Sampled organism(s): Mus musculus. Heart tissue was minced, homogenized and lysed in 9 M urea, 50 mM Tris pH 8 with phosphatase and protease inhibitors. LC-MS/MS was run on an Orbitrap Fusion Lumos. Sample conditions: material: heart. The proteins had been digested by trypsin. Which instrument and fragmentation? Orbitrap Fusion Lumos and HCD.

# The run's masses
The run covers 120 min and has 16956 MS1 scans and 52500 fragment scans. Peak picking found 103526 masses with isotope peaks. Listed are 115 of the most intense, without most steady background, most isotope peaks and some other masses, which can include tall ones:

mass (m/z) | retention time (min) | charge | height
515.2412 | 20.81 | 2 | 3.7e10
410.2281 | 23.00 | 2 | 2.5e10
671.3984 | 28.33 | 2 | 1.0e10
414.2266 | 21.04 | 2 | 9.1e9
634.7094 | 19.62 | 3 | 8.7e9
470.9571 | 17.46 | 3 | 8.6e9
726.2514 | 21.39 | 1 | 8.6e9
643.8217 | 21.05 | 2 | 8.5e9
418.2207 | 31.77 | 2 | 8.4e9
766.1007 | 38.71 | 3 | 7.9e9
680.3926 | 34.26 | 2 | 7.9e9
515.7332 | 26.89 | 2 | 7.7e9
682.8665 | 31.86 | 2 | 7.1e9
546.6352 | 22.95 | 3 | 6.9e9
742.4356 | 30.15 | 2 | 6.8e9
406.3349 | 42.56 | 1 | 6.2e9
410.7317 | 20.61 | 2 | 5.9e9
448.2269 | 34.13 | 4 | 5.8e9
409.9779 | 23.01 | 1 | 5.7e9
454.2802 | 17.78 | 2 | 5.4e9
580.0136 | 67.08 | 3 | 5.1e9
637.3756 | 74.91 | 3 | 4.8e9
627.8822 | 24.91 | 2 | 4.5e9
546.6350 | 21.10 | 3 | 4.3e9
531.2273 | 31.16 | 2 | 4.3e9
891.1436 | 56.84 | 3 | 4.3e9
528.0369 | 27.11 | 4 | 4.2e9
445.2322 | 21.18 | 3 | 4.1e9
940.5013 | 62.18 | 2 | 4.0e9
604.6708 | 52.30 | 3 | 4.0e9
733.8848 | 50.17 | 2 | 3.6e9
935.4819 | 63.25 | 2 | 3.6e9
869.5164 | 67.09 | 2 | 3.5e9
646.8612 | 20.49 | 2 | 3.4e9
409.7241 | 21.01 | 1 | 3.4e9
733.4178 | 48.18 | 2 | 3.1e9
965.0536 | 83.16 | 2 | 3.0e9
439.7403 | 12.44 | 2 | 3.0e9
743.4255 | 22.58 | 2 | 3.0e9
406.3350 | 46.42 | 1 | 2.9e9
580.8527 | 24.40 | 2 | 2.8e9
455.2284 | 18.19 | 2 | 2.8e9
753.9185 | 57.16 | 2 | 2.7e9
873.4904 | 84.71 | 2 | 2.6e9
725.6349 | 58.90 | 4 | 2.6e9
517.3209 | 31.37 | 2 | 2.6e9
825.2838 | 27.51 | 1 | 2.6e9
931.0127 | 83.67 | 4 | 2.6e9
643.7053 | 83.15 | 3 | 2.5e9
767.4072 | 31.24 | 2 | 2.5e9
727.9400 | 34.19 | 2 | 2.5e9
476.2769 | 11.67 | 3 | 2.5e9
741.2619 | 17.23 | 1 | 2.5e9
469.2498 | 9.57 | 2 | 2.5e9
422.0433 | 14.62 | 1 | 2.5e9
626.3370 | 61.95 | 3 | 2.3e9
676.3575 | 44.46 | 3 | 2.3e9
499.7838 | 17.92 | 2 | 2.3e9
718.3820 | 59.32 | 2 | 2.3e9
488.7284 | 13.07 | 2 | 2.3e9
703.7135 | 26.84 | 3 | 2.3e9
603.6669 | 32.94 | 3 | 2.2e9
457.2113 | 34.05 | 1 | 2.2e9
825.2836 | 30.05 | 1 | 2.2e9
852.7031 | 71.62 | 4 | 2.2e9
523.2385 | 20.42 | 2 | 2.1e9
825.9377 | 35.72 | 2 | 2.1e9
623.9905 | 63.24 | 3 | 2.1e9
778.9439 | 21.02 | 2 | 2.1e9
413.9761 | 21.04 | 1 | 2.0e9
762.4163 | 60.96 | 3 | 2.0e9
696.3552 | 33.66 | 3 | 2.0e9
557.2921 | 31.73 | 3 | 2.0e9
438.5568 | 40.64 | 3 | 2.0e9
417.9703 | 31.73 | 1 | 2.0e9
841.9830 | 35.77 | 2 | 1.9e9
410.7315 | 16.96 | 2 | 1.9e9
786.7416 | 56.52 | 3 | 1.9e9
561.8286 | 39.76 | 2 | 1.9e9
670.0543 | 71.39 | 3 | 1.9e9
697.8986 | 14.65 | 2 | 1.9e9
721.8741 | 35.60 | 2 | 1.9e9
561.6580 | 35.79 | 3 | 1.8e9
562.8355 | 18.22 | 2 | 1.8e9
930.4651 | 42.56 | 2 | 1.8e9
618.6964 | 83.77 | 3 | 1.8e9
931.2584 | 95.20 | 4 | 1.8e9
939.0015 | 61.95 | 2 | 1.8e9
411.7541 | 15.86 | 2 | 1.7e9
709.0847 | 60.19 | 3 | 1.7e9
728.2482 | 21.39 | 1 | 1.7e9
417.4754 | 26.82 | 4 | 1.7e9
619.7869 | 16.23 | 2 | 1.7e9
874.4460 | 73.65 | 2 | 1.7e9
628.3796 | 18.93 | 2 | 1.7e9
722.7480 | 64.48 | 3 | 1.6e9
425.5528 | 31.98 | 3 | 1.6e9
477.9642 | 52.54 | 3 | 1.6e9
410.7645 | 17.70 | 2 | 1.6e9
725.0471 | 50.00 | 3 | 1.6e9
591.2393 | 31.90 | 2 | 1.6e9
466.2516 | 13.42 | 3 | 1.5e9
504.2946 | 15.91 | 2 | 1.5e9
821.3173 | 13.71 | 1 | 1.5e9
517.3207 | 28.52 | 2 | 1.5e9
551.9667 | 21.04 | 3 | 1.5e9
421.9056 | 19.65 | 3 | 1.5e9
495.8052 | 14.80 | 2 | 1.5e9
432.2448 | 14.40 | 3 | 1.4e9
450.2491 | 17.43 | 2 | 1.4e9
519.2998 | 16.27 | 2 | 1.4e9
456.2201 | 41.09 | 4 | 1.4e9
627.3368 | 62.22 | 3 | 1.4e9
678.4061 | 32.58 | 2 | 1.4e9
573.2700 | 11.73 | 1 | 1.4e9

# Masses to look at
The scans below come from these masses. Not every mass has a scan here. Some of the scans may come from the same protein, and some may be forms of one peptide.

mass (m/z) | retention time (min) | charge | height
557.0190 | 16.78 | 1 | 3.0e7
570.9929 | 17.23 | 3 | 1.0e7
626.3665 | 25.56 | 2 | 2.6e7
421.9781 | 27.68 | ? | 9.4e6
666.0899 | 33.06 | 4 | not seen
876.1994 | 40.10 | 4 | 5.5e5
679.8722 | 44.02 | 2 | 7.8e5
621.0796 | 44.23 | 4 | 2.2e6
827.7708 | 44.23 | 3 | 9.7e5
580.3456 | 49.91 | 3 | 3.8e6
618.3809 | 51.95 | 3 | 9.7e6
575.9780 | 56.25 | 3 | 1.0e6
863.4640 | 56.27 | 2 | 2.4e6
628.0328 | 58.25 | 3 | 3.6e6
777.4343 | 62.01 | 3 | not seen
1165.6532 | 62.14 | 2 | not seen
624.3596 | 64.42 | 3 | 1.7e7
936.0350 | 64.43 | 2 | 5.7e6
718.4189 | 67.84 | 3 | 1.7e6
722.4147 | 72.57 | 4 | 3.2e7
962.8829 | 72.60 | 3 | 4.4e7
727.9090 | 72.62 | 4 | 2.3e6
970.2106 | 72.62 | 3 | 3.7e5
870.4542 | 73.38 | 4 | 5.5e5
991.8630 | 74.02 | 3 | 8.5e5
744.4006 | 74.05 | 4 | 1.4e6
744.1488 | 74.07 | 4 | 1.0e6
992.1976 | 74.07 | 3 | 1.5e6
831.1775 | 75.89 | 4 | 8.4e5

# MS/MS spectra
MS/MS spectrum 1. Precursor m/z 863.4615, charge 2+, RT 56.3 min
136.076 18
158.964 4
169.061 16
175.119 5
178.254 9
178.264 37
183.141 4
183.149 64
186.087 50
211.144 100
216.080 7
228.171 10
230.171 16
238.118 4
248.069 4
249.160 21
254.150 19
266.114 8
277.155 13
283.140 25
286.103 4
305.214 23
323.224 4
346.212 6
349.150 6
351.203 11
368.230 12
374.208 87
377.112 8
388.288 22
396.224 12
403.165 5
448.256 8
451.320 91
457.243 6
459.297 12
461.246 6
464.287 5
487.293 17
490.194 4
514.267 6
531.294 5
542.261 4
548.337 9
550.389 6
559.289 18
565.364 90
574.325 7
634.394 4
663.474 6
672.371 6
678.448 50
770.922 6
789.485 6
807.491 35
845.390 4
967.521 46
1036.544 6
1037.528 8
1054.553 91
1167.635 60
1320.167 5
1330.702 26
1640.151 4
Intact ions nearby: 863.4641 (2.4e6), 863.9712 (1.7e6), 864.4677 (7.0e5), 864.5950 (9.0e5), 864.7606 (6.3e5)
Fragment assignments:
* 451.32 = y1 +K[TMTpro]
* 565.36 = y2 +N
* 678.45 = y3 +L
* 807.49 = y4 +E
* 967.52 = y5 +C[Carbamidomethyl]
* 1054.55 = y6 +S
* 1167.64 = y7 +L
* 1330.70 = y8 +Y
* 770.92 = y10²⁺ +PL
* 186.09 = b2 +GQ
* 283.14 = b3 +P
* 396.22 = b4 +L
* 559.29 = b5 +Y
* 672.37 = b6 +L
* 548.34 = y2-NH3
* 789.49 = y4-H2O
* 1036.54 = y6-H2O
* 1037.53 = y6-NH3
* 169.06 = b2-NH3
* 266.11 = b3-NH3
* 542.26 = b5-NH3
* 368.23 = a4
* 531.29 = a5
* 183.15 = internal PL-CO
* 211.14 = internal PL
* 248.07 = internal SC[Carbamidomethyl]
* 249.16 = internal LY-CO
* 277.16 = internal LY
* 374.21 = internal PLY
* 377.11 = internal SC[Carbamidomethyl]E
* 403.17 = internal C[Carbamidomethyl]EL
* 487.29 = internal PLYL
* 490.19 = internal LSC[Carbamidomethyl]E
* 574.33 = internal PLYLS
* 136.08 = Imm-Y
* 305.21 = intact tag
Candidates: {"GQPLYLSC[Carbamidomethyl]ELNK[TMTpro]": "near certain, 99%"}

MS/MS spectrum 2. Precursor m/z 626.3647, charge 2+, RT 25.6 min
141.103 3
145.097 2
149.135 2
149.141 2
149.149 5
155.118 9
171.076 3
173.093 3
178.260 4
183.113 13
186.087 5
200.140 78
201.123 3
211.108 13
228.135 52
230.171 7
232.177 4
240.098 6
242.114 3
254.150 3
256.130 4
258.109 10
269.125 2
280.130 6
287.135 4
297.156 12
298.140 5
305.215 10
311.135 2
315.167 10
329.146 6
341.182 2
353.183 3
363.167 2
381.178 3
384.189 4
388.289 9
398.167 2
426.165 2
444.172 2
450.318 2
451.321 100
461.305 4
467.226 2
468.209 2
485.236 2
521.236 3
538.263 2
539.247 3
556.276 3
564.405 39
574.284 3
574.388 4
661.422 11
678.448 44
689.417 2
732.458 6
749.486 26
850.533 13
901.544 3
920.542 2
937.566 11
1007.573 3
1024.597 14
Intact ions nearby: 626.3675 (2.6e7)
Fragment assignments:
* 451.32 = y1 +K[TMTpro]
* 564.41 = y2 +L
* 678.45 = y3 +N
* 749.49 = y4 +A
* 850.53 = y5 +T
* 937.57 = y6 +S
* 1024.60 = y7 +S
* 228.14 = b2 +NL
* 315.17 = b3 +S
* 574.28 = b6 +STA
* 661.42 = y3-NH3
* 732.46 = y4-NH3
* 920.54 = y6-NH3
* 1007.57 = y7-NH3
* 211.11 = b2-NH3
* 297.16 = b3-H2O
* 298.14 = b3-NH3
* 384.19 = b4-H2O
* 485.24 = b5-H2O
* 556.28 = b6-H2O
* 200.14 = a2
* 145.10 = internal TA-CO
* 173.09 = internal TA
* 183.11 = internal LS-H2O
* 186.09 = internal AN
* 201.12 = internal LS
* 269.13 = internal TAN-H2O
* 287.14 = internal TAN
* 305.22 = intact tag
Candidates: {"NLSSTANLK[TMTpro]": "near certain, 99%"}

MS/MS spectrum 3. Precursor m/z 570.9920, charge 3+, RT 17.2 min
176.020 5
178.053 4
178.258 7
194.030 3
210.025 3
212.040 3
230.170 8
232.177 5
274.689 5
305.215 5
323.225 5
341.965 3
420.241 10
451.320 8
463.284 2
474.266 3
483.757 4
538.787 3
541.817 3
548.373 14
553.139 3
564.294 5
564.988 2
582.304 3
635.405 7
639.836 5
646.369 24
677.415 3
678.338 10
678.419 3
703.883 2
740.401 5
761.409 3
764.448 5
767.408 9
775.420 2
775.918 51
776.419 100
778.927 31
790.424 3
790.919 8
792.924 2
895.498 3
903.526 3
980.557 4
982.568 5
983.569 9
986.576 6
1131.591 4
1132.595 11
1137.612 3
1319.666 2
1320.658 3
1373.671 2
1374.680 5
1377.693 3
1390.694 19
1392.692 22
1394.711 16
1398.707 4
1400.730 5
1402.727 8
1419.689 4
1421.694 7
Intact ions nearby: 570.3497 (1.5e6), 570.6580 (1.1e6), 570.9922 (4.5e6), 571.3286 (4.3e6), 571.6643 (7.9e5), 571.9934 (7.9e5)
Fragment assignments:
* 451.32 = y1 +K[TMTpro]
* 548.37 = y2 +P
* 274.69 = y2²⁺
* 635.41 = y3 +S
* 764.45 = y4 +E
* 646.37 = y9²⁺
* 420.24 = b1 +[TMTpro]-D
* 564.29 = b3 +GS
* 678.34 = b4 +N
* 474.27 = b6²⁺ +IR
* 538.79 = b7²⁺ +E
* 582.30 = b8²⁺ +S
* 903.53 = y5-NH3
* 564.99 = p-H2O³⁺
* 305.22 = intact tag
Candidates: {"[TMTpro]-DGSNIRESPK[TMTpro]": "near certain, 99%"}

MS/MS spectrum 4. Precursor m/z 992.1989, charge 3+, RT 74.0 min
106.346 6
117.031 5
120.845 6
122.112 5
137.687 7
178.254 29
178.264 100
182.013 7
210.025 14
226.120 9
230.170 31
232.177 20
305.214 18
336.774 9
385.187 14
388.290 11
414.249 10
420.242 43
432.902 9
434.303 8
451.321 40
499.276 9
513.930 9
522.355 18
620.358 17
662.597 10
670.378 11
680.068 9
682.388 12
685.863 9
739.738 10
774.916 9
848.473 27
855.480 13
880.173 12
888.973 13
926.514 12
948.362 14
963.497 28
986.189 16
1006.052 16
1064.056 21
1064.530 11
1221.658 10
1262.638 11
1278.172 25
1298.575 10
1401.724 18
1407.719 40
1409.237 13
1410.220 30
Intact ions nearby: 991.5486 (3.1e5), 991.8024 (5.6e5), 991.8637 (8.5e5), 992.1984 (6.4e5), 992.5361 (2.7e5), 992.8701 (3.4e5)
Fragment assignments:
* 451.32 = y1 +K[TMTpro]
* 522.36 = y2 +A
* 1006.05 = y16²⁺
* 420.24 = b1 +[TMTpro]-D
* 620.36 = b3 +LS
* 848.47 = b5 +ID
* 963.50 = b6 +D
* 1064.53 = b7 +T
* 774.92 = b11²⁺
* 888.97 = b13²⁺ +VE
* 986.19 = p-NH3³⁺
* 305.21 = intact tag
Candidates: {"[TMTpro]-DLSIDDTSQIRVEAMGISSEAK[TMTpro] via the M+1 peak": "very likely, 90%"}

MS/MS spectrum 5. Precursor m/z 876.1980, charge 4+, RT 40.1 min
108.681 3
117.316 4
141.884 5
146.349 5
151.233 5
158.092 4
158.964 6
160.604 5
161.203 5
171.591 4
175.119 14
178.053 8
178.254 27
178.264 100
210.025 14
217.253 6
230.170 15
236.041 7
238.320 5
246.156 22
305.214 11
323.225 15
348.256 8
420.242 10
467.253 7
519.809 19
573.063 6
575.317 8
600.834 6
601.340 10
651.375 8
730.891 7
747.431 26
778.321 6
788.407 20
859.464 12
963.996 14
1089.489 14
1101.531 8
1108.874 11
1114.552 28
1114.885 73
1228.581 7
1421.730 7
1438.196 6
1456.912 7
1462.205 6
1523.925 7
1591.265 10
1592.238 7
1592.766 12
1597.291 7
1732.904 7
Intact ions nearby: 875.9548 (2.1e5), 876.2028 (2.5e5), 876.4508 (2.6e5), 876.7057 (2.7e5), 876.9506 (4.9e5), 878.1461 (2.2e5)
Fragment assignments:
* 175.12 = y1 +R
* 246.16 = y2 +A
* 575.32 = y5 +TVE
* 859.46 = y8 +ANV
* 747.43 = y11²⁺ +TTK[TMTpro]
* 964.00 = y15²⁺
* 1101.53 = y17²⁺ +C[Carbamidomethyl]D
* 420.24 = b1 +[TMTpro]-D
* 519.81 = b4²⁺ +K[TMTpro]GE
* 601.34 = b5²⁺ +Y
* 730.89 = b7²⁺ +VC[Carbamidomethyl]
* 788.41 = b8²⁺ +D
* 158.09 = y1-NH3
* 305.21 = intact tag
Candidates: {"[TMTpro]-DK[TMTpro]GEYVC[Carbamidomethyl]DC[Carbamidomethyl]GTDTTK[TMTpro]ANVTVEAR": "near certain, 99%"}

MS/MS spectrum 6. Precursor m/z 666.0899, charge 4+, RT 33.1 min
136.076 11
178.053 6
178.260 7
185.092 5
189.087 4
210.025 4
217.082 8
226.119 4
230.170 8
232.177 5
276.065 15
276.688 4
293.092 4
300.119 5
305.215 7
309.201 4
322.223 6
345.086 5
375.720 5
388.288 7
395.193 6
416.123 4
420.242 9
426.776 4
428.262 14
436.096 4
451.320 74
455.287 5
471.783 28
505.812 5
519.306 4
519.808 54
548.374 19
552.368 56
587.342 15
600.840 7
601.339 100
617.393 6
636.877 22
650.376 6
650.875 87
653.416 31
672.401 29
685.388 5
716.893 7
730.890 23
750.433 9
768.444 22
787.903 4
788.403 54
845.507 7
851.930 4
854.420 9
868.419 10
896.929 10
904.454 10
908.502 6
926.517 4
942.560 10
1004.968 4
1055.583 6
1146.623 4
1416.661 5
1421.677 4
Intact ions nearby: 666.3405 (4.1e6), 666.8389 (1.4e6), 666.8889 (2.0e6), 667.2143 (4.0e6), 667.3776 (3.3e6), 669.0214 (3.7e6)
Relative to scan 5, this peptide measures about 840.43 Da lighter. Shared peaks include that scan's b1, b4²⁺, b5²⁺, b7²⁺ and b8²⁺.
Fragment assignments:
* 451.32 = y1 +K[TMTpro]
* 552.37 = y2 +T
* 276.69 = y2²⁺
* 653.42 = y3 +T
* 768.44 = y4 +D
* 926.52 = y6 +GT
* 420.24 = b1 +[TMTpro]-D
* 426.78 = b2²⁺ +K[TMTpro]
* 455.29 = b3²⁺ +G
* 519.81 = b4²⁺ +E
* 601.34 = b5²⁺ +Y
* 650.88 = b6²⁺ +V
* 730.89 = b7²⁺ +C[Carbamidomethyl]
* 788.40 = b8²⁺ +D
* 868.42 = b9²⁺ +C[Carbamidomethyl]
* 896.93 = b10²⁺ +G
* 1004.97 = b12²⁺ +TD
* 750.43 = y4-H2O
* 375.72 = y4-H2O²⁺
* 908.50 = y6-H2O
* 189.09 = internal TD-CO
* 217.08 = internal TD
* 276.07 = internal C[Carbamidomethyl]D
* 436.10 = internal C[Carbamidomethyl]DC[Carbamidomethyl]
* 136.08 = Imm-Y
* 305.22 = intact tag
Candidates: {"[TMTpro]-DK[TMTpro]GEYVC[Carbamidomethyl]DC[Carbamidomethyl]GTDTTK[TMTpro]": "near certain, 99%"}

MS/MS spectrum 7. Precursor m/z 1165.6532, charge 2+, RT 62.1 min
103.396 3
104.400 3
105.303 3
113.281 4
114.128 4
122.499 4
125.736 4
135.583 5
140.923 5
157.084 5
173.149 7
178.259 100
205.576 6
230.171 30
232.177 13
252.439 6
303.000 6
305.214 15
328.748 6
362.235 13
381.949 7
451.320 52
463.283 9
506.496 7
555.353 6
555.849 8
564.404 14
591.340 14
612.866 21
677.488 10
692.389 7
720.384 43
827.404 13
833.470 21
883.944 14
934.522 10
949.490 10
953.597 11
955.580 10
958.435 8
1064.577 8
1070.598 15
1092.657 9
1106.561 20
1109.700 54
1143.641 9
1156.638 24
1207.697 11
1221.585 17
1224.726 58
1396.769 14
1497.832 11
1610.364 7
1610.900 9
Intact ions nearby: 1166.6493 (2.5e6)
Fragment assignments:
* 451.32 = y1 +K[TMTpro]
* 564.40 = y2 +I
* 677.49 = y3 +L
* 953.60 = y5 +FE
* 1109.70 = y6 +R
* 1224.73 = y7 +D
* 612.87 = y7²⁺
* 1396.77 = y9 +GD
* 1497.83 = y10 +T
* 1610.90 = y11 +I
* 362.24 = b1 +[TMTpro]-G
* 463.28 = b2 +T
* 591.34 = b3 +Q
* 720.38 = b4 +E
* 833.47 = b5 +I
* 934.52 = b6 +T
* 1106.56 = b8 +GD
* 1221.59 = b9 +D
* 827.40 = b12²⁺ +RFE
* 883.94 = b13²⁺ +L
* 1207.70 = y7-NH3
* 692.39 = a4
* 1156.64 = p-H2O²⁺
* 305.21 = intact tag
Candidates: {"[TMTpro]-GTQEITGDDRFELIK[TMTpro]": "near certain, 99%"}

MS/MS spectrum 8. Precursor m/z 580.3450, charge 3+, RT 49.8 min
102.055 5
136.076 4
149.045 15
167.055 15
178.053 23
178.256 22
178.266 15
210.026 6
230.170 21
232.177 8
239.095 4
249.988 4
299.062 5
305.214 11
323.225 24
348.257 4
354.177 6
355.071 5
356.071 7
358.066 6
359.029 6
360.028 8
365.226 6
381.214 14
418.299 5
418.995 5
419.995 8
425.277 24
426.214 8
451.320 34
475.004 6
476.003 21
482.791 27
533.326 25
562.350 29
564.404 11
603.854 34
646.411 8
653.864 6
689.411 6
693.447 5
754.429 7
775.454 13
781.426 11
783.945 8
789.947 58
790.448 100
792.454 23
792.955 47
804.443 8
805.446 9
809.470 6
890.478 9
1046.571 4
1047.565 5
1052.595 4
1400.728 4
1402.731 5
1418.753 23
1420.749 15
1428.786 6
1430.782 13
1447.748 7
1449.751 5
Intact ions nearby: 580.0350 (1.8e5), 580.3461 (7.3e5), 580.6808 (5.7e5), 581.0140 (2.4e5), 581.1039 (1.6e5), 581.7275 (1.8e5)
Fragment assignments:
* 451.32 = y1 +K[TMTpro]
* 564.40 = y2 +I
* 693.45 = y3 +E
* 425.28 = y4²⁺ +R
* 482.79 = y5²⁺ +D
* 603.85 = y7²⁺ +IE
* 418.30 = b1 +[TMTpro]-L
* 533.33 = b2 +D
* 646.41 = b3 +I
* 775.45 = b4 +E
* 890.48 = b5 +D
* 1046.57 = b6 +R
* 102.06 = Imm-E
* 305.21 = intact tag
Candidates: {"[TMTpro]-LDIEDREIK[TMTpro]": "near certain, 99%"}

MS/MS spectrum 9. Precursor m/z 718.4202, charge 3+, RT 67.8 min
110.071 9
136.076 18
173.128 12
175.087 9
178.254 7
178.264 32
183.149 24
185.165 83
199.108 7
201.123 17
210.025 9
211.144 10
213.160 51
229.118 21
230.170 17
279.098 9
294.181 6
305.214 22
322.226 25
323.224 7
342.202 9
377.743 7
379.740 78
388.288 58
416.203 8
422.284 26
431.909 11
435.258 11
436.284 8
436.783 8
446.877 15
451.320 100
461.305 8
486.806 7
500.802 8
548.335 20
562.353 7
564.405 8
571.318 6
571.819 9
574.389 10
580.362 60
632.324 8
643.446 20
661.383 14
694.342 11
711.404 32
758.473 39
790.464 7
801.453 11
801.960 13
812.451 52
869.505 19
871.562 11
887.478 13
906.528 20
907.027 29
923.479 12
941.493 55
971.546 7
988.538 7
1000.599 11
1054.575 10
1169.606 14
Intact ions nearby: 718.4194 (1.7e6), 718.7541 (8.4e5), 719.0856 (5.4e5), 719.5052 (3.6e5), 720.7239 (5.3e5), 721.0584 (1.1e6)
Fragment assignments:
* 451.32 = y1 +K[TMTpro]
* 580.36 = y2 +E
* 711.40 = y3 +M
* 812.45 = y4 +T
* 941.49 = y5 +E
* 1054.58 = y6 +I
* 1169.61 = y7 +D
* 801.45 = y8²⁺ +K[TMTpro]
* 906.53 = y10²⁺ +PL
* 213.16 = b2 +IV
* 342.20 = b3 +E
* 562.35 = y2-H2O
* 923.48 = y5-H2O
* 185.17 = a2
* 643.45 = internal PLK[TMTpro]
* 758.47 = internal PLK[TMTpro]D
* 790.46 = internal K[TMTpro]DIE
* 871.56 = internal PLK[TMTpro]DI
* 1000.60 = internal PLK[TMTpro]DIE
* 305.21 = intact tag
* 801.96 = y8²⁺ iso1
* 907.03 = y10²⁺ iso1
Candidates: {"IVEPLK[TMTpro]DIETMEK[TMTpro]": "near certain, 99%"}

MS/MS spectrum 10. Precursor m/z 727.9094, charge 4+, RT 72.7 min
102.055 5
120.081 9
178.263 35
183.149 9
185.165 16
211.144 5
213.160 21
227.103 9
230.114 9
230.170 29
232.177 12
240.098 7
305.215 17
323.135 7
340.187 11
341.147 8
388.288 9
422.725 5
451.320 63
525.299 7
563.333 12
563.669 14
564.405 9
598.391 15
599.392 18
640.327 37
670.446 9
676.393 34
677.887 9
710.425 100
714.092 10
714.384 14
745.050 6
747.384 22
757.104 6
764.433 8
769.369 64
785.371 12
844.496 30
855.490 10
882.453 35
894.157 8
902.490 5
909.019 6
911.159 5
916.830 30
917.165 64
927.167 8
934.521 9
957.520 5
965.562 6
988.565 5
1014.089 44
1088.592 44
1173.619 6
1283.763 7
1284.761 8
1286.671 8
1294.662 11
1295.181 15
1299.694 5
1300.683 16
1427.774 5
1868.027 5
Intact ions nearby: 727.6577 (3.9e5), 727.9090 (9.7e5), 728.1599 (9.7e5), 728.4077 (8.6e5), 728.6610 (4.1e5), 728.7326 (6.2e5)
Fragment assignments:
* 451.32 = y1 +K[TMTpro]
* 564.41 = y2 +L
* 670.45 = y6²⁺
* 844.50 = y9²⁺ +PND[Cation:Na]
* 563.33 = y9³⁺
* 909.02 = y10²⁺ +E
* 965.56 = y11²⁺ +L
* 1014.09 = y12²⁺ +P
* 676.39 = y12³⁺
* 714.09 = y13³⁺ +I
* 757.10 = y14³⁺ +E
* 525.30 = b2 +[TMTpro]-GY
* 640.33 = b3 +D
* 769.37 = b4 +E
* 882.45 = b5 +I
* 1300.68 = b9-H2O
* 323.14 = internal EPN-H2O
* 340.19 = internal EIP
* 341.15 = internal EPN
* 102.06 = Imm-E
* 305.22 = intact tag
* 563.67 = y9³⁺ iso1
Candidates: {"[TMTpro]-GYDEIPLEPNDK[TMTpro]TEILK[TMTpro] with a sodium ion in place of a proton (+21.982 Da); the site is not settled": "very likely, 90%"}

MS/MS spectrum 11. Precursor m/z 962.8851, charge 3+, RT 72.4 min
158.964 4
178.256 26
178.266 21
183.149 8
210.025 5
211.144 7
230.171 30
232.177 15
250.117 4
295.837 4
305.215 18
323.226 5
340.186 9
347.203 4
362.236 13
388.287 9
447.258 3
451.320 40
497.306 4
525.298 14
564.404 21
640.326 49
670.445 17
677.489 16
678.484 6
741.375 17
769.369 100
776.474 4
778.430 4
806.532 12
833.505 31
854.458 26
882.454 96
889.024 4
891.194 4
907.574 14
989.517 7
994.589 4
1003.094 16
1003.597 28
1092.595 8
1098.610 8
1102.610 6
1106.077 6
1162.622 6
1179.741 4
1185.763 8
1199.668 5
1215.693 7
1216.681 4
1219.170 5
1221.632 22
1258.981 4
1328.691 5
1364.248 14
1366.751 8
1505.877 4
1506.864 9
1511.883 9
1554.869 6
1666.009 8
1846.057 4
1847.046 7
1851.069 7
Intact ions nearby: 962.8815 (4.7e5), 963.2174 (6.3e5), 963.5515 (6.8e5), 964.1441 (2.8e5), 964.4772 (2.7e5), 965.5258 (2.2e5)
Against scan 10, the neutral mass is about 21.98 Da lighter. Recurring here: scan 10's b2, b3, b4, b5, y1, y2 and y6²⁺. Shifted by that mass, divided by the ion's charge: that scan's y9²⁺ to 833.51, y12²⁺ to 1003.09.
Fragment assignments:
* 451.32 = y1 +K[TMTpro]
* 564.40 = y2 +L
* 677.49 = y3 +I
* 806.53 = y4 +E
* 907.57 = y5 +T
* 670.45 = y6²⁺ +K[TMTpro]
* 1666.01 = y9 +PND
* 833.51 = y9²⁺
* 1003.09 = y12²⁺ +PLE
* 362.24 = b1 +[TMTpro]-G
* 525.30 = b2 +Y
* 640.33 = b3 +D
* 769.37 = b4 +E
* 882.45 = b5 +I
* 1092.60 = b7 +PL
* 1221.63 = b8 +E
* 889.02 = y10-H2O²⁺
* 994.59 = y12-NH3²⁺
* 497.31 = a2
* 741.38 = a4
* 854.46 = a5
* 183.15 = internal IP-CO
* 211.14 = internal IP
* 340.19 = internal EIP
* 778.43 = internal DK[TMTpro]TE
* 989.52 = internal PNDK[TMTpro]TE
* 305.22 = intact tag
* 1003.60 = y12²⁺ iso1
Candidates: {"[TMTpro]-GYDEIPLEPNDK[TMTpro]TEILK[TMTpro]": "near certain, 99%"}

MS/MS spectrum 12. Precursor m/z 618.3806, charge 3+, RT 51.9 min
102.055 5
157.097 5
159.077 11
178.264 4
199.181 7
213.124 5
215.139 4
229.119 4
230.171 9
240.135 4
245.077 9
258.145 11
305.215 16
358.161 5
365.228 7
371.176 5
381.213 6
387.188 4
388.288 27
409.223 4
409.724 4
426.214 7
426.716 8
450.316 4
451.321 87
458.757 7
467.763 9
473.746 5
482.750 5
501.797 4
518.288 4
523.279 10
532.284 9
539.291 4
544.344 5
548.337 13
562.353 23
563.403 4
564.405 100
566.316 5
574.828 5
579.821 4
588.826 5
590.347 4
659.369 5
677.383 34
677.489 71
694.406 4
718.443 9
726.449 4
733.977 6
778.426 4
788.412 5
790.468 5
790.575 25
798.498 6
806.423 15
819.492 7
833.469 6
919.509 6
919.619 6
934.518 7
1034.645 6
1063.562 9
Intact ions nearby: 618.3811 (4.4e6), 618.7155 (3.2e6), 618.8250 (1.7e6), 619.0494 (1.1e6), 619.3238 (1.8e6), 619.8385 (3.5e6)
Fragment assignments:
* 451.32 = y1 +K[TMTpro]
* 564.41 = y2 +L
* 677.49 = y3 +I
* 790.58 = y4 +I
* 919.62 = y5 +E
* 1034.65 = y6 +D
* 733.98 = y7²⁺ +K[TMTpro]
* 798.50 = y8²⁺ +E
* 159.08 = b2 +TG
* 258.15 = b3 +V
* 387.19 = b4 +E
* 819.49 = b5 +K[TMTpro]
* 934.52 = b6 +D
* 467.76 = b6²⁺
* 1063.56 = b7 +E
* 532.28 = b7²⁺
* 588.83 = b8²⁺ +I
* 240.14 = b3-H2O
* 458.76 = b6-H2O²⁺
* 523.28 = b7-H2O²⁺
* 579.82 = b8-H2O²⁺
* 157.10 = internal GV
* 229.12 = internal VE
* 245.08 = internal DE
* 358.16 = internal DEI
* 544.34 = internal EK[TMTpro]-H2O
* 548.34 = internal K[TMTpro]D
* 562.35 = internal EK[TMTpro]
* 659.37 = internal EK[TMTpro]D-H2O
* 677.38 = internal EK[TMTpro]D
* 718.44 = internal GVEK[TMTpro]
* 790.47 = internal K[TMTpro]DEI
* 806.42 = internal EK[TMTpro]DE
* 102.06 = Imm-E
* 305.22 = intact tag
Candidates: {"TGVEK[TMTpro]DEIILK[TMTpro]": "near certain, 99%"}

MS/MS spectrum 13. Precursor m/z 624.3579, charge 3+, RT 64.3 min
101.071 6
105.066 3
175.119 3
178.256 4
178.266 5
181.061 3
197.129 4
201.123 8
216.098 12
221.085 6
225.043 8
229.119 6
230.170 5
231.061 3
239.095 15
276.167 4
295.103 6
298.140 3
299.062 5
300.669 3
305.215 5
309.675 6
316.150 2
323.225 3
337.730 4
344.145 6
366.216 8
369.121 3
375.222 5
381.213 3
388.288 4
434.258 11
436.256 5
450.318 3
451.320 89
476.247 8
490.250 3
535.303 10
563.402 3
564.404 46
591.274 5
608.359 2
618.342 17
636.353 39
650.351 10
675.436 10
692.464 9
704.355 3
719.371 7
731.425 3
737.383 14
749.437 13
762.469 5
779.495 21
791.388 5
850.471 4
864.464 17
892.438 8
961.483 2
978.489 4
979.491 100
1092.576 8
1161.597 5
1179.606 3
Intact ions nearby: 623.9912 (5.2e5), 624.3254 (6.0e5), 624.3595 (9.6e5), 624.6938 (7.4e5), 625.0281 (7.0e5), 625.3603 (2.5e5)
Fragment assignments:
* 451.32 = y1 +K[TMTpro]
* 564.40 = y2 +I
* 692.46 = y3 +Q
* 779.50 = y4 +S
* 434.26 = b1 +[TMTpro]-E
* 535.30 = b2 +T
* 636.35 = b3 +T
* 749.44 = b4 +L
* 864.46 = b5 +D
* 979.49 = b6 +D
* 1092.58 = b7 +I
* 1179.61 = b8 +S
* 675.44 = y3-NH3
* 762.47 = y4-NH3
* 618.34 = b3-H2O
* 731.43 = b4-H2O
* 961.48 = b6-H2O
* 1161.60 = b8-H2O
* 608.36 = a3
* 201.12 = internal IS
* 216.10 = internal SQ
* 229.12 = internal LD
* 231.06 = internal DD
* 298.14 = internal DIS-H2O
* 316.15 = internal DIS
* 344.15 = internal LDD
* 101.07 = Imm-Q
* 305.22 = intact tag
Candidates: {"[TMTpro]-ETTLDDISQIK[TMTpro]": "near certain, 99%"}
Apparently also in the isolation window: [TMTpro]-MVDSLQTSLDAETR (3+, m/z 623.99): y1 175.12, y2 276.17, y4 476.25, y5 591.27, b3 650.35, y6 704.36, b4 737.38, y7 791.39, b5 850.47, y8 892.44

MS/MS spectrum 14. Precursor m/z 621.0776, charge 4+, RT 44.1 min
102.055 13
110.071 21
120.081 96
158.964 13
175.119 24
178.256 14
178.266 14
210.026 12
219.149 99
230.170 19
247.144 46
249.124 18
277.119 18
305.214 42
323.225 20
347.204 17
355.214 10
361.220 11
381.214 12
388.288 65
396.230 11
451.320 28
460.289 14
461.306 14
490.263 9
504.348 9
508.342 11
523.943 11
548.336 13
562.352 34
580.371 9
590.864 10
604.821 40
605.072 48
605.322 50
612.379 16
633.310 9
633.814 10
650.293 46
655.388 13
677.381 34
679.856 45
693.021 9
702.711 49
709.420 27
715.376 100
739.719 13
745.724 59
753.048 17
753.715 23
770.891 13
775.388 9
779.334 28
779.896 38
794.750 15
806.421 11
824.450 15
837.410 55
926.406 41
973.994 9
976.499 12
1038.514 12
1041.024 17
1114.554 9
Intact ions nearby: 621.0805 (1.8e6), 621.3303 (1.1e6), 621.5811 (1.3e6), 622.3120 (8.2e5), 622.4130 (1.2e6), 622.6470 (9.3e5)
Fragment assignments:
* 175.12 = y1 +R
* 361.22 = y3 +VS
* 490.26 = y4 +E
* 650.29 = y5 +C[Carbamidomethyl]
* 779.33 = y6 +E
* 926.41 = y7 +F
* 679.86 = y8²⁺ +K[TMTpro]
* 715.38 = y9²⁺ +A
* 779.90 = y10²⁺ +E
* 837.41 = y11²⁺ +D
* 702.71 = y12³⁺ +K[TMTpro]
* 745.72 = y13³⁺ +E
* 794.75 = y14³⁺ +F
* 247.14 = b2 +VF
* 770.89 = y10-H2O²⁺
* 219.15 = a2
* 249.12 = internal FE-CO
* 277.12 = internal FE
* 504.35 = internal AK[TMTpro]
* 548.34 = internal K[TMTpro]D
* 562.35 = internal EK[TMTpro]
* 677.38 = internal EK[TMTpro]D
* 709.42 = internal FEK[TMTpro]
* 806.42 = internal EK[TMTpro]DE
* 824.45 = internal FEK[TMTpro]D
* 102.06 = Imm-E
* 120.08 = Imm-F
* 305.21 = intact tag
Candidates: {"VFEK[TMTpro]DEAK[TMTpro]FEC[Carbamidomethyl]EVSR": "near certain, 99%"}

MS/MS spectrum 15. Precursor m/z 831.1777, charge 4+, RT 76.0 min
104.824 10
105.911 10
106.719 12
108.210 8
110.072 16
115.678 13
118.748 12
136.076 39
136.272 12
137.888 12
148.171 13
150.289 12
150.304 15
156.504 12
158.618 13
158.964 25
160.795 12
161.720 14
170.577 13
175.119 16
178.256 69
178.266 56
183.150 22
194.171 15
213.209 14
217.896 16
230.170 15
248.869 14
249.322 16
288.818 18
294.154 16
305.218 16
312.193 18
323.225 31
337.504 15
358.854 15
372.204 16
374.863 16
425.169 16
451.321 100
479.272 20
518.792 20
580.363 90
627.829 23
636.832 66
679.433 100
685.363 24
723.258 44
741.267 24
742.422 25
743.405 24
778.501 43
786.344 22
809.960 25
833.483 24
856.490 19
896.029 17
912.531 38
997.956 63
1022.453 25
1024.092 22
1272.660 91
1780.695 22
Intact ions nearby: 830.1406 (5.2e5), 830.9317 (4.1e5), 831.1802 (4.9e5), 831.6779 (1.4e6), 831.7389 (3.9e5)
Fragment assignments:
* 451.32 = y1 +K[TMTpro]
* 580.36 = y2 +E
* 679.43 = y3 +V
* 778.50 = y4 +V
* 743.41 = b4
* 372.20 = b4²⁺
* 856.49 = b5 +L
* 479.27 = b6²⁺ +T
* 1272.66 = b8 +WE
* 636.83 = b8²⁺
* 685.36 = b9²⁺ +P
* 627.83 = b8-H2O²⁺
* 997.96 = b16-H2O²⁺
* 312.19 = internal PLT
* 425.17 = internal PPDD
* 110.07 = Imm-H
* 136.08 = Imm-Y
* 305.22 = intact tag
Candidates: {"[TMTpro]-DSVHLTWEPPDDDGGSPLTGYVVEK[TMTpro]": "very likely, 90%"}

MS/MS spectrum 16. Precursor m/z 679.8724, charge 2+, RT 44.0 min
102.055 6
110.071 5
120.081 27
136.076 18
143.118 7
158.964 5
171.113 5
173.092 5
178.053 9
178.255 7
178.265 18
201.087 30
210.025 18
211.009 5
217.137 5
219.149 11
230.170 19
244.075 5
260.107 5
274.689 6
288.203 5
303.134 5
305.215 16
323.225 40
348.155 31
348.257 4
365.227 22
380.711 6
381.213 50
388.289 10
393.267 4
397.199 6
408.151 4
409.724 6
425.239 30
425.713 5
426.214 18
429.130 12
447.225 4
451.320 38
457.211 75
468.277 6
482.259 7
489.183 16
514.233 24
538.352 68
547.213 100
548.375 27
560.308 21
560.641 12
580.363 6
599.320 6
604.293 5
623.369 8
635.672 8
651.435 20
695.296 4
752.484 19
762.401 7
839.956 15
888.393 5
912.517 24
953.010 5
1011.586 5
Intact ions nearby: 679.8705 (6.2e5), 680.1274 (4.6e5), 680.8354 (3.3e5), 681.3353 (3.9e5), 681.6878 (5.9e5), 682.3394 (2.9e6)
Fragment assignments:
* 451.32 = y1 +K[TMTpro]
* 538.35 = y2 +S
* 651.44 = y3 +I
* 752.48 = y4 +T
* 912.52 = y5 +C[Carbamidomethyl]
* 1011.59 = y6 +V
* 201.09 = b2 +AE
* 348.16 = b3 +F
* 447.23 = b4 +V
* 173.09 = a2
* 102.06 = Imm-E
* 120.08 = Imm-F
* 305.22 = intact tag
Candidates: {"AEFVC[Carbamidomethyl]TISK[TMTpro]": "near certain, 99%"}

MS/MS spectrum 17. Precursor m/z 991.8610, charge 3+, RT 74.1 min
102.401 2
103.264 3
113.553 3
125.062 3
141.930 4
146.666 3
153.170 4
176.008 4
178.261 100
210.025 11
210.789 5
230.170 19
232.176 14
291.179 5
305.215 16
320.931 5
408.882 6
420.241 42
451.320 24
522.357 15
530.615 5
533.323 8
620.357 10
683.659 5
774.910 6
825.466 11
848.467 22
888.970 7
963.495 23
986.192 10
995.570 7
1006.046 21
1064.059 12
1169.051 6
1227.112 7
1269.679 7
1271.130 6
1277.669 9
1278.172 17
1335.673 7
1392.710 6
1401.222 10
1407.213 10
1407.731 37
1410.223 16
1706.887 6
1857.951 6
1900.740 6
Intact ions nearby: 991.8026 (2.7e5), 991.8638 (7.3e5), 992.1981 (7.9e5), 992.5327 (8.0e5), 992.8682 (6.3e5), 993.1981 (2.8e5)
Fragment assignments:
* 451.32 = y1 +K[TMTpro]
* 522.36 = y2 +A
* 825.47 = y5 +SSE
* 995.57 = y7 +GI
* 1006.05 = y16²⁺
* 1277.67 = y21²⁺
* 420.24 = b1 +[TMTpro]-D
* 533.32 = b2 +L
* 620.36 = b3 +S
* 848.47 = b5 +ID
* 963.50 = b6 +D
* 1392.71 = b10
* 774.91 = b11²⁺ +R
* 888.97 = b13²⁺ +VE
* 986.19 = p-NH3³⁺
* 305.22 = intact tag
* 1278.17 = y21²⁺ iso1
Candidates: {"[TMTpro]-DLSIDDTSQIRVEAMGISSEAK[TMTpro]": "near certain, 99%"}

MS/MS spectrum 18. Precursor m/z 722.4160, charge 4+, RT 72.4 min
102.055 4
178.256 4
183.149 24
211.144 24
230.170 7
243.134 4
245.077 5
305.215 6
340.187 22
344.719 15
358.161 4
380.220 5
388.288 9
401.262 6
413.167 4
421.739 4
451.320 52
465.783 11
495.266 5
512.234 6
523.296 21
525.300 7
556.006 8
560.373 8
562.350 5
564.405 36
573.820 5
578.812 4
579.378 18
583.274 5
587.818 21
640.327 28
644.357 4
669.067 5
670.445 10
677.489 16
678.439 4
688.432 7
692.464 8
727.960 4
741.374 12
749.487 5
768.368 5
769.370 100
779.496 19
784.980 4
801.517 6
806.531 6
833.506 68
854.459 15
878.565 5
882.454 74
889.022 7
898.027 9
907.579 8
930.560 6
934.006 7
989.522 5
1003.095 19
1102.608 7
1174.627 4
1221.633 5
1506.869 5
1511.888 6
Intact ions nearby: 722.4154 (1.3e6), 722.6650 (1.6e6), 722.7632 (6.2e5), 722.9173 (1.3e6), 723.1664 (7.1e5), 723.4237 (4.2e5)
Same neutral mass as scan 11, at another charge and at about the same time. The peaks in common include scan 11's y1, y2, y3, y4, y5, y6²⁺, y9²⁺ and y12²⁺.
Fragment assignments:
* 451.32 = y1 +K[TMTpro]
* 564.41 = y2 +L
* 677.49 = y3 +I
* 806.53 = y4 +E
* 907.58 = y5 +T
* 670.45 = y6²⁺ +K[TMTpro]
* 727.96 = y7²⁺ +D
* 784.98 = y8²⁺ +N
* 833.51 = y9²⁺ +P
* 556.01 = y9³⁺
* 898.03 = y10²⁺ +E
* 1003.10 = y12²⁺ +PL
* 669.07 = y12³⁺
* 525.30 = b2 +[TMTpro]-GY
* 640.33 = b3 +D
* 769.37 = b4 +E
* 882.45 = b5 +I
* 1221.63 = b8 +PLE
* 889.02 = y10-H2O²⁺
* 741.37 = a4
* 854.46 = a5
* 183.15 = internal IP-CO
* 211.14 = internal IP
* 243.13 = internal EI
* 245.08 = internal DE
* 340.19 = internal EIP
* 358.16 = internal DEI
* 989.52 = internal PNDK[TMTpro]TE
* 102.06 = Imm-E
* 305.22 = intact tag
Candidates: {"[TMTpro]-GYDEIPLEPNDK[TMTpro]TEILK[TMTpro]": "near certain, 99%"}

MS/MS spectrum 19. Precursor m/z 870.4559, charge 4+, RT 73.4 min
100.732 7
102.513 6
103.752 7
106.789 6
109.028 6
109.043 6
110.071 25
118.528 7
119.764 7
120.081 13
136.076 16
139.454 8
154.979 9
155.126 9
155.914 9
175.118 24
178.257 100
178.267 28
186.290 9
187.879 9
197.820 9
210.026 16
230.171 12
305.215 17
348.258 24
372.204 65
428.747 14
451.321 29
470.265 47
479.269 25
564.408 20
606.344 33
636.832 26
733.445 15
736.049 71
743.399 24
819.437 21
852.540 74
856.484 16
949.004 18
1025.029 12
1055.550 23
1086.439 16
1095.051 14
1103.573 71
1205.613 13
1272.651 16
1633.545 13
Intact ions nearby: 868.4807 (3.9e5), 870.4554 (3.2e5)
Fragment assignments:
* 175.12 = y1 +R
* 733.45 = y10²⁺
* 949.00 = y15²⁺
* 1103.57 = y18²⁺ +PPD
* 736.05 = y18³⁺
* 606.34 = b3 +[TMTpro]-DSV
* 743.40 = b4 +H
* 372.20 = b4²⁺
* 856.48 = b5 +L
* 428.75 = b5²⁺
* 479.27 = b6²⁺ +T
* 1272.65 = b8 +WE
* 636.83 = b8²⁺
* 1095.05 = y18-NH3²⁺
* 470.27 = b6-H2O²⁺
* 110.07 = Imm-H
* 136.08 = Imm-Y
* 305.22 = intact tag
Candidates: {"[TMTpro]-DSVHLTWEPPDDDGGSPLTGYVVEK[TMTpro]R via the M+1 peak": "very likely, 90%"}

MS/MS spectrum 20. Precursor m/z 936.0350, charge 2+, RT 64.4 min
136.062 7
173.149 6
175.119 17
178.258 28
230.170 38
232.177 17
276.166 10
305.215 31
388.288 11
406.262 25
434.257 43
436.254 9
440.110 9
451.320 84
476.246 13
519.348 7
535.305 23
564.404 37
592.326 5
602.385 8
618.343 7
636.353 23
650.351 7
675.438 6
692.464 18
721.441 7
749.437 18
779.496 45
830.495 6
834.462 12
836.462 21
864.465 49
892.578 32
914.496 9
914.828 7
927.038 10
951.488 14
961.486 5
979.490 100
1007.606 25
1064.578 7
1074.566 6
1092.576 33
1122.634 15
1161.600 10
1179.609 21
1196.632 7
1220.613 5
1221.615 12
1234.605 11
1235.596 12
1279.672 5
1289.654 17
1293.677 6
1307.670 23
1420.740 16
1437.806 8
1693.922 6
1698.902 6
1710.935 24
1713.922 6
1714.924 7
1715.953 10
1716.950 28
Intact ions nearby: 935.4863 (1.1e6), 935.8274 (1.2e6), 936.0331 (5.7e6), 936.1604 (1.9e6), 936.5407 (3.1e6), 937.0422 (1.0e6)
Same neutral mass as scan 13, in a different charge state and at about the same time. The peaks in common include that scan's b5, b6, b7, b8, y1, y2, y3 and y4.
Fragment assignments:
* 451.32 = y1 +K[TMTpro]
* 564.40 = y2 +I
* 692.46 = y3 +Q
* 779.50 = y4 +S
* 892.58 = y5 +I
* 1007.61 = y6 +D
* 1122.63 = y7 +D
* 1437.81 = y10 +TTL
* 434.26 = b1 +[TMTpro]-E
* 535.31 = b2 +T
* 636.35 = b3 +T
* 749.44 = b4 +L
* 864.47 = b5 +D
* 979.49 = b6 +D
* 1092.58 = b7 +I
* 1179.61 = b8 +S
* 1307.67 = b9 +Q
* 1420.74 = b10 +I
* 675.44 = y3-NH3
* 618.34 = b3-H2O
* 961.49 = b6-H2O
* 1074.57 = b7-H2O
* 1161.60 = b8-H2O
* 1289.65 = b9-H2O
* 406.26 = a1
* 721.44 = a4
* 1064.58 = a7
* 1279.67 = a9
* 927.04 = p-H2O²⁺
* 305.22 = intact tag
Candidates: {"[TMTpro]-ETTLDDISQIK[TMTpro]": "near certain, 99%"}

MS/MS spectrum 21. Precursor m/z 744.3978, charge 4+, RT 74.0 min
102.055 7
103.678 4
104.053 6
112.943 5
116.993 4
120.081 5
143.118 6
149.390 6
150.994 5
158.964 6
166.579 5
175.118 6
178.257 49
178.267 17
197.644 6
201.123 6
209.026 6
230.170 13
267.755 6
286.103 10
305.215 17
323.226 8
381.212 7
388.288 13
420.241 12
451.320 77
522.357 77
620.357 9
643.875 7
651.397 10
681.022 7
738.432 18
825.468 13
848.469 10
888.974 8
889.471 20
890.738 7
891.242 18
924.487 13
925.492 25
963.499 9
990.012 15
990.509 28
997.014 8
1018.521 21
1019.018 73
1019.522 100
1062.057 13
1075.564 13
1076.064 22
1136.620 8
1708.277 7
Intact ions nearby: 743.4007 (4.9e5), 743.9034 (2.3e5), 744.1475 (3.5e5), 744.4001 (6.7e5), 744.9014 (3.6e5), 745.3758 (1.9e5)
Fragment assignments:
* 451.32 = y1 +K[TMTpro]
* 522.36 = y2 +A
* 651.40 = y3 +E
* 738.43 = y4 +S
* 825.47 = y5 +S
* 420.24 = b1 +[TMTpro]-D
* 620.36 = b3 +LS
* 848.47 = b5 +ID
* 963.50 = b6 +D
* 888.97 = b13²⁺
* 924.49 = b14²⁺ +A
* 990.01 = b15²⁺ +M
* 1018.52 = b16²⁺ +G
* 102.06 = Imm-E
* 104.05 = Imm-M
* 305.22 = intact tag
* 889.47 = b13²⁺ iso1
* 990.51 = b15²⁺ iso1
* 1019.02 = b16²⁺ iso1
* 1019.52 = b16²⁺ iso2
Candidates: {"[TMTpro]-DLSIDDTSQIRVEAMGISSEAK[TMTpro] via the M+1 peak": "very likely, 90%"}

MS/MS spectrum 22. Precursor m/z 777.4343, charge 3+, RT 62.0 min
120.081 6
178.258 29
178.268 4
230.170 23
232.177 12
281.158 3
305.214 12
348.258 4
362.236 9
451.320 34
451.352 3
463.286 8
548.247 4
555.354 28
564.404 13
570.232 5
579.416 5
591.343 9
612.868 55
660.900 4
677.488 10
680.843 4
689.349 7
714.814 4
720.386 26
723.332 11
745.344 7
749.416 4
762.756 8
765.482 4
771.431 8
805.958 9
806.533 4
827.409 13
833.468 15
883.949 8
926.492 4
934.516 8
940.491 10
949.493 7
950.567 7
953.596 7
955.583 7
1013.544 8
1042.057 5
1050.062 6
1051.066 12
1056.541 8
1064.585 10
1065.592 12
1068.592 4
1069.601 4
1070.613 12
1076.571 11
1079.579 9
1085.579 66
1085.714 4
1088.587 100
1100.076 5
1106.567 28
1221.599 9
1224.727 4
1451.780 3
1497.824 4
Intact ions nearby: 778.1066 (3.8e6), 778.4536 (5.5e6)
Same neutral mass as scan 7, in a different charge state and at about the same time. The peaks in common include that scan's b13²⁺, y1, y2, y3, y5, y7, y7²⁺ and y10.
Fragment assignments:
* 451.32 = y1 +K[TMTpro]
* 564.40 = y2 +I
* 677.49 = y3 +L
* 806.53 = y4 +E
* 953.60 = y5 +F
* 555.35 = y6²⁺ +R
* 1224.73 = y7 +D
* 612.87 = y7²⁺
* 1497.82 = y10 +TGD
* 749.42 = y10²⁺
* 805.96 = y11²⁺ +I
* 362.24 = b1 +[TMTpro]-G
* 463.29 = b2 +T
* 591.34 = b3 +Q
* 720.39 = b4 +E
* 833.47 = b5 +I
* 934.52 = b6 +T
* 1106.57 = b8 +GD
* 1221.60 = b9 +D
* 689.35 = b10²⁺ +R
* 827.41 = b12²⁺ +FE
* 883.95 = b13²⁺ +L
* 940.49 = b14²⁺ +I
* 680.84 = b10-NH3²⁺
* 771.43 = p-H2O³⁺
* 548.25 = internal DRFE
* 120.08 = Imm-F
* 305.21 = intact tag
Candidates: {"[TMTpro]-GTQEITGDDRFELIK[TMTpro]": "near certain, 99%"}

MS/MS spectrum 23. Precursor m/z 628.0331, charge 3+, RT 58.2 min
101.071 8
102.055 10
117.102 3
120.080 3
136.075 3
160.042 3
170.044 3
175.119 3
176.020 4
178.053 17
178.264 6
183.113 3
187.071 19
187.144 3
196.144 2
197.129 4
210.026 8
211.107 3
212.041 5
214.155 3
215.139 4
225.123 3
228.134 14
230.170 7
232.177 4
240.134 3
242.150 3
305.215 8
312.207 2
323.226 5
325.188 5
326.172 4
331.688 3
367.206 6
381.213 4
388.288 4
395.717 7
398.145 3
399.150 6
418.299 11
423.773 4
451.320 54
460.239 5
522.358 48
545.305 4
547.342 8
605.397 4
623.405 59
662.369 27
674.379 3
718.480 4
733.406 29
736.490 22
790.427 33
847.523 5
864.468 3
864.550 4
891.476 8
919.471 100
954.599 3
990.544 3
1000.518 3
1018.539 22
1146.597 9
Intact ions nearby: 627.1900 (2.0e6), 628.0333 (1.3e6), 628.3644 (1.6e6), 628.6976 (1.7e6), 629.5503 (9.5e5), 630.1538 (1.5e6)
Fragment assignments:
* 451.32 = y1 +K[TMTpro]
* 522.36 = y2 +A
* 623.41 = y3 +T
* 312.21 = y3²⁺
* 736.49 = y4 +L
* 864.55 = y5 +Q
* 418.30 = b1 +[TMTpro]-L
* 547.34 = b2 +E
* 662.37 = b3 +D
* 733.41 = b4 +A
* 790.43 = b5 +G
* 919.47 = b6 +E
* 1018.54 = b7 +V
* 1146.60 = b8 +Q
* 605.40 = y3-H2O
* 718.48 = y4-H2O
* 847.52 = y5-NH3
* 423.77 = y5-H2O²⁺
* 891.48 = a6
* 990.54 = a7
* 187.07 = internal DA
* 187.14 = internal LT-CO
* 197.13 = internal LT-H2O
* 214.16 = internal QL-CO
* 215.14 = internal LT
* 228.13 = internal VQ
* 242.15 = internal QL
* 101.07 = Imm-Q
* 102.06 = Imm-E
* 305.22 = intact tag
Candidates: {"[TMTpro]-LEDAGEVQLTAK[TMTpro]": "near certain, 99%"}

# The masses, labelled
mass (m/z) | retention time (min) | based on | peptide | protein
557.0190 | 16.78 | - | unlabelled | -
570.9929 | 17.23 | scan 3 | [TMTpro]-DGSNIRESPK[TMTpro] | Ttn
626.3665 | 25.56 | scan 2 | NLSSTANLK[TMTpro] | Ttn
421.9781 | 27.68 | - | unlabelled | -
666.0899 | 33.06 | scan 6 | [TMTpro]-DK[TMTpro]GEYVC[Carbamidomethyl]DC[Carbamidomethyl]GTDTTK[TMTpro] | Ttn
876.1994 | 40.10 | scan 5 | [TMTpro]-DK[TMTpro]GEYVC[Carbamidomethyl]DC[Carbamidomethyl]GTDTTK[TMTpro]ANVTVEAR | Ttn
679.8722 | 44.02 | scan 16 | AEFVC[Carbamidomethyl]TISK[TMTpro] | Ttn
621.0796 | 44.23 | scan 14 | VFEK[TMTpro]DEAK[TMTpro]FEC[Carbamidomethyl]EVSR | Ttn
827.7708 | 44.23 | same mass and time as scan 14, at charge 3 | VFEK[TMTpro]DEAK[TMTpro]FEC[Carbamidomethyl]EVSR | Ttn
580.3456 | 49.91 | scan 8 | [TMTpro]-LDIEDREIK[TMTpro] | Ttn
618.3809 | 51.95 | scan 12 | TGVEK[TMTpro]DEIILK[TMTpro] | Ttn
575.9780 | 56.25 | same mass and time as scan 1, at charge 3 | GQPLYLSC[Carbamidomethyl]ELNK[TMTpro] | Ttn
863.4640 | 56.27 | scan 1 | GQPLYLSC[Carbamidomethyl]ELNK[TMTpro] | Ttn
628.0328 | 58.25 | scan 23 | [TMTpro]-LEDAGEVQLTAK[TMTpro] | Ttn
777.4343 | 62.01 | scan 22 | [TMTpro]-GTQEITGDDRFELIK[TMTpro] | Ttn
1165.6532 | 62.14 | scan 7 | [TMTpro]-GTQEITGDDRFELIK[TMTpro] | Ttn
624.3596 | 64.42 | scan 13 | [TMTpro]-ETTLDDISQIK[TMTpro] | Ttn
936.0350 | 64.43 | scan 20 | [TMTpro]-ETTLDDISQIK[TMTpro] | Ttn
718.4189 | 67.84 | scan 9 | IVEPLK[TMTpro]DIETMEK[TMTpro] | Ttn
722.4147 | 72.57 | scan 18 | [TMTpro]-GYDEIPLEPNDK[TMTpro]TEILK[TMTpro] | Ttn
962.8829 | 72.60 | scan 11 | [TMTpro]-GYDEIPLEPNDK[TMTpro]TEILK[TMTpro] | Ttn
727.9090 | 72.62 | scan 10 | [TMTpro]-GYDEIPLEPNDK[TMTpro]TEILK[TMTpro] plus a sodium ion in place of a proton (+21.982 Da), site not determined | Ttn
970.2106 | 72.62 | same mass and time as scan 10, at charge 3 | [TMTpro]-GYDEIPLEPNDK[TMTpro]TEILK[TMTpro] plus a sodium ion in place of a proton (+21.982 Da), site not determined | Ttn
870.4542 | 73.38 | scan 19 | [TMTpro]-DSVHLTWEPPDDDGGSPLTGYVVEK[TMTpro]R via the M+1 peak | Ttn
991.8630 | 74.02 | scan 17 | [TMTpro]-DLSIDDTSQIRVEAMGISSEAK[TMTpro] | Ttn
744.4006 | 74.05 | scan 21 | [TMTpro]-DLSIDDTSQIRVEAMGISSEAK[TMTpro] via the M+1 peak | Ttn
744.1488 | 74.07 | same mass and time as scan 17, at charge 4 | [TMTpro]-DLSIDDTSQIRVEAMGISSEAK[TMTpro] | Ttn
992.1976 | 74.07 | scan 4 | [TMTpro]-DLSIDDTSQIRVEAMGISSEAK[TMTpro] via the M+1 peak | Ttn
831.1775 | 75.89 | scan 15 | [TMTpro]-DSVHLTWEPPDDDGGSPLTGYVVEK[TMTpro] | Ttn

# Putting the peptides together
- Scans 1, 2, 3, 4, 5, 6, 7, 8, 9, 10, 11, 12, 13, 14, 15, 16, 17, 18, 19, 20, 21, 22 and 23: 17 peptides of Titin (Ttn, A2ASS6). These scans cover residues 12943-12952, 13016-13027, 13130-13146, 13423-13433, 13438-13446, 13462-13472, 13516-13538, 13640-13654, 13664-13678, 13778-13799, 13889-13897, 14048-14059, 14358-14366, 14525-14537 and 15291-15316 of its 35213 residues.